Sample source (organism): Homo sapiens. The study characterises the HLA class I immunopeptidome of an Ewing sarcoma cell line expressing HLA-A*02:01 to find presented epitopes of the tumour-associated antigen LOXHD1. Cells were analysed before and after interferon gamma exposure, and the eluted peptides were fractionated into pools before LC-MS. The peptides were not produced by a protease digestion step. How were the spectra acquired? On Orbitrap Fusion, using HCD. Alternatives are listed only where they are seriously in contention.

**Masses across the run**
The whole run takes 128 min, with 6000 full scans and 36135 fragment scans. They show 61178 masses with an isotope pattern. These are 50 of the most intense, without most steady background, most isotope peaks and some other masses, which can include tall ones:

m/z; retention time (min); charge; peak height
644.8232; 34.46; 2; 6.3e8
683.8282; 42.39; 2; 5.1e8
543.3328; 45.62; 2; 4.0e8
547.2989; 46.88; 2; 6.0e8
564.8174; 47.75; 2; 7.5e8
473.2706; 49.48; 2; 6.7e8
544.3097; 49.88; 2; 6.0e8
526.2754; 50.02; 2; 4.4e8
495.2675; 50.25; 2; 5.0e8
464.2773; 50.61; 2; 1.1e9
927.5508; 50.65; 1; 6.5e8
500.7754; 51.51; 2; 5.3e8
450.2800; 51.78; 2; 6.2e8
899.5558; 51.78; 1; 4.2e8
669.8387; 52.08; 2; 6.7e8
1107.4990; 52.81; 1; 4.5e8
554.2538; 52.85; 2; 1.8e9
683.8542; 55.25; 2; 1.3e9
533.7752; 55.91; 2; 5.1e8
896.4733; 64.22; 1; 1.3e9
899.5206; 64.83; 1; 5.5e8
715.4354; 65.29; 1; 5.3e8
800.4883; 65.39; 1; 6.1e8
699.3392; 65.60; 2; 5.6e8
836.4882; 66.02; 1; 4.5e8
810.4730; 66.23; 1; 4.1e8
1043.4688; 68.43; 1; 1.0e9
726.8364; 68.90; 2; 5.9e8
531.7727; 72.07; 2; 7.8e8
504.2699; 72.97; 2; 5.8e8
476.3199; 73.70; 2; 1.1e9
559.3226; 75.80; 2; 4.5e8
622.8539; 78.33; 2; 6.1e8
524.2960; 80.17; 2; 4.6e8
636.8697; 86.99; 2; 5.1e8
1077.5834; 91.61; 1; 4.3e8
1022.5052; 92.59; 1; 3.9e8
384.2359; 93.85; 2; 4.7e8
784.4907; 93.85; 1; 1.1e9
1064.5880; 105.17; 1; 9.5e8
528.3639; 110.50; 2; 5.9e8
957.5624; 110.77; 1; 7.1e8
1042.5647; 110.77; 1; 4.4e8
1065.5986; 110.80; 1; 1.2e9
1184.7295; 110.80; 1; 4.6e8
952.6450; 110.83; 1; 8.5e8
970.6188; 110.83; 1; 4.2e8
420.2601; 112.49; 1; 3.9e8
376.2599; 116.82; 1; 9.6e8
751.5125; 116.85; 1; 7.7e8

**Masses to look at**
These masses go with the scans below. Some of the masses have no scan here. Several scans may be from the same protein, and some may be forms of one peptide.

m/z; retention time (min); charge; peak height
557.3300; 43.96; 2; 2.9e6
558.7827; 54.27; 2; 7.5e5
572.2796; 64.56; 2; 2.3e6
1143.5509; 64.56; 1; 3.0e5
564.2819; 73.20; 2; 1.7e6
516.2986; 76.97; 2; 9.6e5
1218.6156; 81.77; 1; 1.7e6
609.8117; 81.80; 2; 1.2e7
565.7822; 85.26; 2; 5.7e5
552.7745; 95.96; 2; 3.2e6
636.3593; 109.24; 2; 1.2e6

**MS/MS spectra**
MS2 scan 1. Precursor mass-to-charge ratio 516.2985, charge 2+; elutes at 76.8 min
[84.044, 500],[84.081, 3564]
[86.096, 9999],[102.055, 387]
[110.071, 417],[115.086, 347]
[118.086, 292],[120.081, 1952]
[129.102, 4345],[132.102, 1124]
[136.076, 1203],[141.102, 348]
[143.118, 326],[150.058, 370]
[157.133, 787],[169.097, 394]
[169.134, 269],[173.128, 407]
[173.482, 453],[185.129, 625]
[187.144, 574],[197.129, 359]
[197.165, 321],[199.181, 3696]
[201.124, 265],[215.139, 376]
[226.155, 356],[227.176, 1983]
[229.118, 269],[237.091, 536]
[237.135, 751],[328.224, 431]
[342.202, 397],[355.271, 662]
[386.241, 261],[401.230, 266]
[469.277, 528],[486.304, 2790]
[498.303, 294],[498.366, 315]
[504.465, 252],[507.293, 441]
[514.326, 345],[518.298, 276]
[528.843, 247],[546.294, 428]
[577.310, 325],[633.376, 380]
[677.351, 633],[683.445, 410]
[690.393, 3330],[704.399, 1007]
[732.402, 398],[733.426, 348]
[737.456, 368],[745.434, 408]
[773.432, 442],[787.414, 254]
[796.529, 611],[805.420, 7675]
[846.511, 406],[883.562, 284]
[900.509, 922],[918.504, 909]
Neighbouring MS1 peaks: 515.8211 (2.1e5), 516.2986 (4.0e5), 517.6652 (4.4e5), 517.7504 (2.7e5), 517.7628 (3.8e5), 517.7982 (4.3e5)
Peaks accounted for: Imm-L/I 86.096; y7 805.420; a2 199.181; y6 690.393; y4 486.304; b2 227.176; Imm-F 120.081; y1 132.102; y8 918.504; y4-NH3 469.277; parent-H2O++ 507.293; b5 546.294; b3 342.202; y5 633.376; y2-H2O 215.139; a5 518.298; internal LD 229.118; internal FPR 401.230; internal LD-CO 201.124; y7-H2O 787.414
Match: LLDGFPRTL
Confidence in the match: confident
Also possible: none found

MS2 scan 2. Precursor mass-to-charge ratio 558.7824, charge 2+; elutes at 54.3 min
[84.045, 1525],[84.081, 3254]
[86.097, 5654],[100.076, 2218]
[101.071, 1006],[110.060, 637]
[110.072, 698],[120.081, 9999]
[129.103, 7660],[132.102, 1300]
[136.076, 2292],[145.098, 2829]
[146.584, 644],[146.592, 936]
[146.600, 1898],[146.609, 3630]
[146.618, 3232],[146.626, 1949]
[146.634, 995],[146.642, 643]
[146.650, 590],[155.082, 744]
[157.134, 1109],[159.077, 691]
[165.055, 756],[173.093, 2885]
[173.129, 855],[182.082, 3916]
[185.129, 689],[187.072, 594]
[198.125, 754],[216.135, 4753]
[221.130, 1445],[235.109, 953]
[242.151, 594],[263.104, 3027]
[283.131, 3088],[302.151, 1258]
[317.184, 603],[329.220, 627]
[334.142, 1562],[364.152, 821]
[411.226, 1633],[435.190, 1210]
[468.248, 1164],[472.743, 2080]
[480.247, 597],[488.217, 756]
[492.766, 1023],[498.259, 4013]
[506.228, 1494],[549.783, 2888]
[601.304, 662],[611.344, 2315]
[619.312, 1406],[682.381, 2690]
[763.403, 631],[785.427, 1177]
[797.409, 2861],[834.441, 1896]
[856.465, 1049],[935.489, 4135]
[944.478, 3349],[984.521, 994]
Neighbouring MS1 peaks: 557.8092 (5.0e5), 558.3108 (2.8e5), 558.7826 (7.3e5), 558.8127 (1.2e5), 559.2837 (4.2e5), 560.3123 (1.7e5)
Peaks accounted for: Imm-F 120.081; Imm-L/I 86.097; internal SK 216.135; b9 935.489; y4 498.259; y1 182.082; y8 944.478; Imm-K-NH3 84.081; y2 283.131; internal FD 263.104; parent-H2O++ 549.783; b2 173.093; y7 797.409; a2 145.098; y6 682.381; y5 611.344; Imm-Y 136.076; y8++ 472.743; b8 834.441; y3 411.226; internal FDA 334.142; b5 506.228; b6 619.312; b3-H2O 302.151; b4 435.190; b9++ 468.248; internal AI-CO 157.134; internal FD-CO 235.109; internal TFD 364.152; b5-H2O 488.217; internal SK-H2O 198.125; b2-H2O 155.082; internal DA-CO 159.077; internal AI 185.129; b6-H2O 601.304; internal ISK 329.220; internal SKT 317.184; y4-H2O 480.247; internal DA 187.072
Match: ATFDAISKTY
Confidence in the match: confident
Also possible: none found

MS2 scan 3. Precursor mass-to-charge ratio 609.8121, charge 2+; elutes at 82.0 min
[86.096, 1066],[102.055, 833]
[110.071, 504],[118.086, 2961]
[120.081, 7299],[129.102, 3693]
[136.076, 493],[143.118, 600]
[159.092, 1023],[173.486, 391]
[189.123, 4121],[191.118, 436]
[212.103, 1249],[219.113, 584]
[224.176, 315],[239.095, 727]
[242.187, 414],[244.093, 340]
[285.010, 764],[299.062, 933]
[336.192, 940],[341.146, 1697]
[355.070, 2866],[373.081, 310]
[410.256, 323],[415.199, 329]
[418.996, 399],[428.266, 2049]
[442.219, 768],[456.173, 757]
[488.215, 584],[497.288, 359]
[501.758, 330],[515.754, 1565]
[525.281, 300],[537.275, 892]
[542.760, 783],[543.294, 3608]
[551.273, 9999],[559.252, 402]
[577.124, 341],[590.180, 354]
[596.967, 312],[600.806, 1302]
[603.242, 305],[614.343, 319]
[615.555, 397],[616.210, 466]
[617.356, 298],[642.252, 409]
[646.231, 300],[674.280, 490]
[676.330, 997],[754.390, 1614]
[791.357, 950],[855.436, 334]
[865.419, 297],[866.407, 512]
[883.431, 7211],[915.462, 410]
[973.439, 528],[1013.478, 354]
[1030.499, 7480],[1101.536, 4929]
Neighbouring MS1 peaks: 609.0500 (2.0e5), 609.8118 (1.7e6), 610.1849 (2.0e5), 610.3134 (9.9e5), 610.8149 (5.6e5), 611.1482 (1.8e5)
Peaks accounted for: b9++ 551.273; b8 1030.499; Imm-F 120.081; b7 883.431; b9 1101.536; y2 189.123; b4 543.294; y1 118.086; b3 428.266; internal PNE 341.146; b6 754.390; b8++ 515.754; parent-H2O++ 600.806; internal PN 212.103; Imm-L/I 86.096; Imm-W 159.092; y6 676.330; y7 791.357; y3 336.192; Imm-E 102.055; b9-NH3++ 542.760; b7++ 442.219; internal DPNE 456.173; internal FA 219.113; internal PNEF 488.215; b7-NH3 866.407; internal FA-CO 191.118; b2 242.187; internal PNEFA 559.252; b8-NH3 1013.478; internal NE 244.093; a7 855.436; internal LWD 415.199; b3-H2O 410.256; b2-H2O 224.176; b4-H2O 525.281; b7-H2O 865.419
Match: KLWDPNEFAV
Confidence in the match: confident
Also possible: none found

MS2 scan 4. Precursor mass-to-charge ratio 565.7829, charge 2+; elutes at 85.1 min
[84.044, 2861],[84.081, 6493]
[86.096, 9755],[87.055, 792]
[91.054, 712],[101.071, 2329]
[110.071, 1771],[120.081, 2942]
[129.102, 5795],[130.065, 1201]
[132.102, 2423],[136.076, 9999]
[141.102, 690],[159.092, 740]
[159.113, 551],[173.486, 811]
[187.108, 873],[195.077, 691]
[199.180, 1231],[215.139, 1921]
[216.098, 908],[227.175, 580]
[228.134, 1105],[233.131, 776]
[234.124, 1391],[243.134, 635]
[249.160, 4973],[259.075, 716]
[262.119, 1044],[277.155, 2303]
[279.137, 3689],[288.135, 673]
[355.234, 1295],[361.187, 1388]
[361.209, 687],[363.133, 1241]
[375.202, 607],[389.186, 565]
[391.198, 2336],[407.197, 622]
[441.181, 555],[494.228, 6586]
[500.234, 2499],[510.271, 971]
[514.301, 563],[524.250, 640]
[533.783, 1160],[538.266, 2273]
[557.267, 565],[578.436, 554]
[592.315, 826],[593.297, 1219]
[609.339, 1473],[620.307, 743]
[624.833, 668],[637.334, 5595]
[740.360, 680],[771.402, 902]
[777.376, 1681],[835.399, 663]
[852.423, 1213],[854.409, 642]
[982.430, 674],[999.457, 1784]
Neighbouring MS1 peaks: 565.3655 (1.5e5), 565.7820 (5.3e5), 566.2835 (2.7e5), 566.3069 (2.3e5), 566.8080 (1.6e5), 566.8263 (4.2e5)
Peaks accounted for: Imm-Y 136.076; Imm-L/I 86.096; y4 494.228; b5 637.334; a2 249.160; y2 279.137; Imm-F 120.081; Imm-Q-NH3 84.044; y1 132.102; b3 391.198; Imm-Q 101.071; b2 277.155; b4 538.266; y2-CH4SO 215.139; b8 999.457; a5 609.339; internal NF-CO 234.124; internal NFV 361.187; internal SQM(ox) 363.133; y5 593.297; b7 852.423; parent-CH4SO++ 533.783; internal LN 228.134; internal NF 262.119; a4 510.271; internal SQ 216.098; internal VS 187.108; Imm-N 87.055; b5-NH3 620.307; y6 740.360; b8-NH3 982.430; b7-NH3 835.399; y7 854.409; y3 407.197; internal LNF 375.202; parent-NH3++ 557.267; y3-H2O 389.186; internal VS-CO 159.113
Match: YLNFVSQM(ox)I
Confidence in the match: confident
Also possible: none found

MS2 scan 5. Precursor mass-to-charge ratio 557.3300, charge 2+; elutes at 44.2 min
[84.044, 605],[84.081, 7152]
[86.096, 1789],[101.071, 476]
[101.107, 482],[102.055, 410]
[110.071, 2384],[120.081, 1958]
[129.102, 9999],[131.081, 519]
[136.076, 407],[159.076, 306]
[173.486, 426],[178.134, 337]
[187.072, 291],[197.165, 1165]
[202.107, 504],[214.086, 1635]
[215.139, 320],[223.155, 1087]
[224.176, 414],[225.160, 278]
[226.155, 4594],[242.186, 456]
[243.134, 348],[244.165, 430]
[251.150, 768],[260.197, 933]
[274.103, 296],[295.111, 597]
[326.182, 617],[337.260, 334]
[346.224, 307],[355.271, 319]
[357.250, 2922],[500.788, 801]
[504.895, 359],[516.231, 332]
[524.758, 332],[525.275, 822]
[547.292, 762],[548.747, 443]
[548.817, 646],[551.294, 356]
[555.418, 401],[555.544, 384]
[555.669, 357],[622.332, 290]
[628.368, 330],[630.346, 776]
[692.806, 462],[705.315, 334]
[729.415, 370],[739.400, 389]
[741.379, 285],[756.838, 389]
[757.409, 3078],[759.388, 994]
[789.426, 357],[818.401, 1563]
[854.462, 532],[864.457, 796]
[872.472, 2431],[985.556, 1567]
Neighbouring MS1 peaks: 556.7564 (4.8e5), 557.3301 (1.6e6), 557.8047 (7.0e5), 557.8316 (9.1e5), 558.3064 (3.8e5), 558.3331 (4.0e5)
Peaks accounted for: Imm-K-NH3 84.081; b7 757.409; y3 357.250; y8 872.472; Imm-L/I 86.096; y9 985.556; y7 759.388; y2 260.197; y6 630.346; parent-NH3++ 548.817; Imm-E-H2O 84.044; b8 854.462; a1 101.107; b2 242.186; b2-H2O 224.176; Imm-E 102.055; b7-H2O 739.400; a7 729.415; b3-H2O 337.260; b6 628.368; b3 355.271; internal ESG 274.103; y7-H2O 741.379; b2-NH3 225.160
Match: KLLESGEPKL
Confidence in the match: confident
Also possible: none found
Likely interfering peptide: HILEAPQHGL, charge 2, m/z 557.80; its peaks: b2 251.150; y3 326.182; y5 551.294; y6 622.332; b7 789.426; y8 864.457

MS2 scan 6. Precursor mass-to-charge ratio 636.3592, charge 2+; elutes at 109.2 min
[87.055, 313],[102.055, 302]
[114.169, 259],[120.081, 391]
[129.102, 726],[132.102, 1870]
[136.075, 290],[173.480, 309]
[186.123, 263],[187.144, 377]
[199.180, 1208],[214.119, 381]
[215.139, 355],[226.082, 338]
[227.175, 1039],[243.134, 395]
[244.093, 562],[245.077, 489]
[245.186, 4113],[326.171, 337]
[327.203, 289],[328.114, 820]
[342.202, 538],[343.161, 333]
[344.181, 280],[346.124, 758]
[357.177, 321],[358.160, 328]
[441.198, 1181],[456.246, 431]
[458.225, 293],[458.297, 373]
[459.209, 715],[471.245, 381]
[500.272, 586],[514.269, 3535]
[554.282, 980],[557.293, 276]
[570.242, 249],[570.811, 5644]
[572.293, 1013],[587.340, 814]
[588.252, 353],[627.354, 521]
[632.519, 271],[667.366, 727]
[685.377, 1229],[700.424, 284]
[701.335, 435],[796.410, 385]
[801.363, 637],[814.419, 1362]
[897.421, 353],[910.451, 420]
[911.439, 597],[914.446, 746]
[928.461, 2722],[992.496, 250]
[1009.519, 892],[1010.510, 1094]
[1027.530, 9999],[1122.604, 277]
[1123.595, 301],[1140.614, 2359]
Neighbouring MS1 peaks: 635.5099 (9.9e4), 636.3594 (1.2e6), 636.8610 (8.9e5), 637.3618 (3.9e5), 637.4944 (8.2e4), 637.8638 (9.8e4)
Peaks accounted for: b9 1027.530; y2 245.186; b8 928.461; b10 1140.614; y1 132.102; b7 814.419; b6 685.377; a2 199.180; b9-NH3 1010.510; b2 227.175; b5 572.293; b5-H2O 554.282; b9-H2O 1009.519; internal DET-H2O 328.114; y5 587.340; internal DET 346.124; b6-H2O 667.366; internal LDET 459.209; b8-NH3 911.439; internal EN 244.093; b3 342.202; parent-H2O++ 627.354; internal DE 245.077; internal LENV 456.246; b8-H2O 910.451; internal LE 243.134; b7-H2O 796.410; internal NV 214.119; b4 471.245; internal TL-CO 187.144; y4 458.297; internal TL 215.139; internal EN-H2O 226.082; internal ETL-H2O 326.171; internal ENV 343.161; internal LDE 358.160; internal LEN 357.177; Imm-N 87.055; Imm-E 102.055; b10-NH3 1123.595; internal TLEN 458.225; internal NVL 327.203; y6 700.424; internal ETL 344.181; b10-H2O 1122.604; internal NV-CO 186.123
Match: ILDETLENVLL
Confidence in the match: confident
Also possible: none found

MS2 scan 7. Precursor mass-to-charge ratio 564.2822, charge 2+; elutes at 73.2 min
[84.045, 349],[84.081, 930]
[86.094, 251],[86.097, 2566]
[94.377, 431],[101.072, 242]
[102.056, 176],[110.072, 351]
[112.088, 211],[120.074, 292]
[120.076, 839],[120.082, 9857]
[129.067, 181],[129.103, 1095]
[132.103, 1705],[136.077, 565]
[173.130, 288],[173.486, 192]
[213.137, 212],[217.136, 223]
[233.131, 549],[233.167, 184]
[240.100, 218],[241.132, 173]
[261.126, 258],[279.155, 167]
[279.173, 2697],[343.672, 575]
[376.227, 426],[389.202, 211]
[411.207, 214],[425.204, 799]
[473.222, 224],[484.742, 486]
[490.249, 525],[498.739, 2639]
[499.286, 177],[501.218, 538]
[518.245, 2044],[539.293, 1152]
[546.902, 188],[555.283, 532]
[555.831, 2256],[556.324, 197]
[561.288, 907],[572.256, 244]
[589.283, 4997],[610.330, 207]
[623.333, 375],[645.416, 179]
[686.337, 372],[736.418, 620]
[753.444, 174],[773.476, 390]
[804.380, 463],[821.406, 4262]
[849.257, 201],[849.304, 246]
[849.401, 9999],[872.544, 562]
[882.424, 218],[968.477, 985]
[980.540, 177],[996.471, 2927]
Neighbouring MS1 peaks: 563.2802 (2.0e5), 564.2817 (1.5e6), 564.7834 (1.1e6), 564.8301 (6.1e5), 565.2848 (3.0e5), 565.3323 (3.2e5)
Peaks accounted for: b7 849.401; Imm-F 120.082; b5 589.283; a7 821.406; b8 996.471; y2 279.173; b8++ 498.739; Imm-L/I 86.097; b4 518.245; y1 132.103; y4 539.293; a8 968.477; a5 561.288; b7++ 425.204; b6++ 343.672; Imm-Y 136.077; internal PY-CO 233.131; b4-NH3 501.218; parent-H2O++ 555.283; a4 490.249; b6 686.337; Imm-E-H2O 84.045; internal PY 261.126; b5-NH3 572.256; Imm-R-NH3 112.088; b3 389.202; y5 610.330; Imm-E 102.056; b2-NH3 241.132
Match: RTMEAPYFL
Confidence in the match: confident
Also possible: none found

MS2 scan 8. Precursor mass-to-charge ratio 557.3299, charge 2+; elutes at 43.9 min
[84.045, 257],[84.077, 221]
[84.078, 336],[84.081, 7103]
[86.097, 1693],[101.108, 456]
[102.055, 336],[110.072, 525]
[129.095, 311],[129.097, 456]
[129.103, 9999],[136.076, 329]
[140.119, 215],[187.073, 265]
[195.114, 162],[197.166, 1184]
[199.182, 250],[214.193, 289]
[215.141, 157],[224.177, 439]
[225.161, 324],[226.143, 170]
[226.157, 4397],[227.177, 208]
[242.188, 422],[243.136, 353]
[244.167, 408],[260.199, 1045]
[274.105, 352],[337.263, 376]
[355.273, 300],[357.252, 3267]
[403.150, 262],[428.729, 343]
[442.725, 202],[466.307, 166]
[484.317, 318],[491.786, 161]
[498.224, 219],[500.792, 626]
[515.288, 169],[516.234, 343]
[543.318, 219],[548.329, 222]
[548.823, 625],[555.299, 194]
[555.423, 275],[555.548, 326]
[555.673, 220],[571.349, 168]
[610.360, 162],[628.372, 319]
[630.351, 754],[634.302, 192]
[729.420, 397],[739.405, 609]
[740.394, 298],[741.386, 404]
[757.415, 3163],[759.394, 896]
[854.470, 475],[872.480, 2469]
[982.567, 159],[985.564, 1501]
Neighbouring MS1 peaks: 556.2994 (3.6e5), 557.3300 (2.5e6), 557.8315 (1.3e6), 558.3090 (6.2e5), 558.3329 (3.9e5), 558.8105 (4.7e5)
The same precursor as scan 5 and at about the same time. Recurring here: that scan's b7, b8, y2, y3, y6, y7, y8 and y9.
Peaks accounted for: Imm-K-NH3 84.081; internal PK 226.157; y3 357.252; b7 757.415; y8 872.480; Imm-L/I 86.097; y9 985.564; y2 260.199; y7 759.394; y6 630.351; parent-NH3++ 548.823; b7-H2O 739.405; b8 854.470; a1 101.108; b2-H2O 224.177; b2 242.188; y7-H2O 741.386; a7 729.420; b3-H2O 337.263; internal LE 243.136; internal ESG 274.105; Imm-E 102.055; b2-NH3 225.161; b6 628.372; b4 484.317; b3 355.273; b7-NH3 740.394; a2 214.193; internal GE 187.073; internal ESGE 403.150; Imm-E-H2O 84.045; internal LL-CO 199.182; parent-H2O++ 548.329; y5 543.318; internal LL 227.177; b5 571.349; b4-H2O 466.307; b6-H2O 610.360; b9++ 491.786; b9 982.567; internal LE-CO 215.141
Match: KLLESGEPKL
Confidence in the match: confident
Also possible: none found

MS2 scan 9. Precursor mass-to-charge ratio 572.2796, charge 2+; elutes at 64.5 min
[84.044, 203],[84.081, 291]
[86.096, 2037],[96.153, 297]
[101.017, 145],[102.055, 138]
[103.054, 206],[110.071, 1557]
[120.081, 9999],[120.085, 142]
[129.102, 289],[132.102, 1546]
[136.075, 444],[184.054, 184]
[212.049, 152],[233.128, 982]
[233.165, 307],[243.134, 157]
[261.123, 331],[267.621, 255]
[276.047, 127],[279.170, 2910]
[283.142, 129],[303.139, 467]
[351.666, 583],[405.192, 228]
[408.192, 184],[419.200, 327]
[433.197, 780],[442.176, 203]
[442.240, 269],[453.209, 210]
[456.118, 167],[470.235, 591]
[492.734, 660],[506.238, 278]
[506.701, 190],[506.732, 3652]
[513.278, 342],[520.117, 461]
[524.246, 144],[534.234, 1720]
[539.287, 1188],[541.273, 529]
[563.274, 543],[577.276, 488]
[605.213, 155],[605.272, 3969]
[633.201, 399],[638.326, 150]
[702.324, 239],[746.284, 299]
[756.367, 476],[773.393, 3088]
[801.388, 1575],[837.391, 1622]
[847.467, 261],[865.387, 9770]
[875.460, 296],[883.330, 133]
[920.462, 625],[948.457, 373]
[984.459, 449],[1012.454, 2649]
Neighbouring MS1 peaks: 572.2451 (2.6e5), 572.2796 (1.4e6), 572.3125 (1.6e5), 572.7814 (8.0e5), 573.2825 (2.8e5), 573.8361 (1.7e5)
Against scan 7, this peptide measures about 15.99 Da heavier. Recurring here: scan 7's y1, y2 and y4. Moved by the same mass, divided by the ion's charge: scan 7's b3 to 405.192, b4 to 534.234, b5 to 605.272, b6 to 702.324, b6++ to 351.666.
Peaks accounted for: Imm-F 120.081; b7 865.387; b5 605.272; b8++ 506.732; y2 279.170; b8 1012.454; Imm-L/I 86.096; b4 534.234; a7 837.391; b7-CH4SO 801.388; y1 132.102; y4 539.287; internal PY-CO 233.128; b7++ 433.197; b4-CH4SO 470.235; b6++ 351.666; parent-H2O++ 563.274; b5-CH4SO 541.273; a5 577.276; b5++ 303.139; a8 984.459; Imm-Y 136.075; b8-CH4SO 948.457; internal PY 261.123; a4 506.238; b4++ 267.621; b6 702.324; b3 405.192; Imm-E-H2O 84.044; internal PYF 408.192; b6-CH4SO 638.326; Imm-E 102.055
Match: RTM(ox)EAPYFL
Confidence in the match: confident
Also possible: none found

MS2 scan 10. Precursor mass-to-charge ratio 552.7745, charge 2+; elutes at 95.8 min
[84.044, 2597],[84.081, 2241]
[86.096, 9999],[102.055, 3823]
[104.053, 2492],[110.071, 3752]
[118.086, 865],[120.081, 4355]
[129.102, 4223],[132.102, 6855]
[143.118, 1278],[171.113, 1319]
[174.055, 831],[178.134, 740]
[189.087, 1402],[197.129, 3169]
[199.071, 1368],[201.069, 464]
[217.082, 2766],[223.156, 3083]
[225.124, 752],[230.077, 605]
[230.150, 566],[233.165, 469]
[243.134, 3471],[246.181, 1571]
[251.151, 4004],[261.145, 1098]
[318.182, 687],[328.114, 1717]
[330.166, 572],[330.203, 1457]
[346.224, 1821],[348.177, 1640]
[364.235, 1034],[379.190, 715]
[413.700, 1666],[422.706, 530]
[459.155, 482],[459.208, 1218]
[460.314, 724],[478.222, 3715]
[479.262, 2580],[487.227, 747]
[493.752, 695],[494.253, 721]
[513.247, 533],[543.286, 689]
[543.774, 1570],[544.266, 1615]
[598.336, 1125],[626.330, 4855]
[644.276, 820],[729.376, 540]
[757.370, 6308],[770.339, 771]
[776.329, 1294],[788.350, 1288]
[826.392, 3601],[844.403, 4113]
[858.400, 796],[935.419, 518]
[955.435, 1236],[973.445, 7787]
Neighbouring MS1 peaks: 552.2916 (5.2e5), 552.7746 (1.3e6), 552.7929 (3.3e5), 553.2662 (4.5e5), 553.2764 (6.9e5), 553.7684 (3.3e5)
Peaks accounted for: Imm-L/I 86.096; b8 973.445; y1 132.102; b6 757.370; b5 626.330; Imm-F 120.081; b7 844.403; b2 251.151; Imm-E 102.055; Imm-H 110.071; b8-H2O++ 478.222; b7-H2O 826.392; y2-H2O 243.134; a2 223.156; internal SE 217.082; Imm-E-H2O 84.044; b4 479.262; Imm-M 104.053; b3-H2O 346.224; b7-H2O++ 413.700; y3 348.177; parent-NH3++ 544.266; parent-H2O++ 543.774; internal SE-CO 189.087; internal SE-H2O 199.071; b8-H2O 955.435; a5 598.336; y2 261.145; b3 364.235; b8++ 487.227; b6++ 379.190; y3-H2O 330.166; a6 729.376; b7++ 422.706
Match: HLIDFMSEI
Confidence in the match: confident
Also possible: none found

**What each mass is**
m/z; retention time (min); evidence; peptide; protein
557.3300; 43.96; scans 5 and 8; KLLESGEPKL; EFR3A
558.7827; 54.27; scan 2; ATFDAISKTY; RPS2
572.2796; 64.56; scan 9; RTM(ox)EAPYFL; EFR3A
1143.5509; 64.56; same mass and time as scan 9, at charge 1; RTM(ox)EAPYFL; EFR3A
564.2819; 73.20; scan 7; RTMEAPYFL; EFR3A
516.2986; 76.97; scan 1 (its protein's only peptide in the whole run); LLDGFPRTL; AK3 (or a close relative) (rests on one peptide)
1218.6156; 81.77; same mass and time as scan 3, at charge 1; KLWDPNEFAV; EFR3A
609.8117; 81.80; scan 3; KLWDPNEFAV; EFR3A
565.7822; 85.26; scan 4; YLNFVSQM(ox)I; EFR3A
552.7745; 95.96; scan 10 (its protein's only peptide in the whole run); HLIDFMSEI; NCAPH (rests on one peptide)
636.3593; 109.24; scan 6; ILDETLENVLL; DCP2

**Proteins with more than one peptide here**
- Scans 3, 4, 5, 7, 8 and 9: 4 peptides of Protein EFR3 homolog A (EFR3A, Q14156). These scans cover residues 106-115, 265-274, 604-612 and 628-636 of its 821 residues.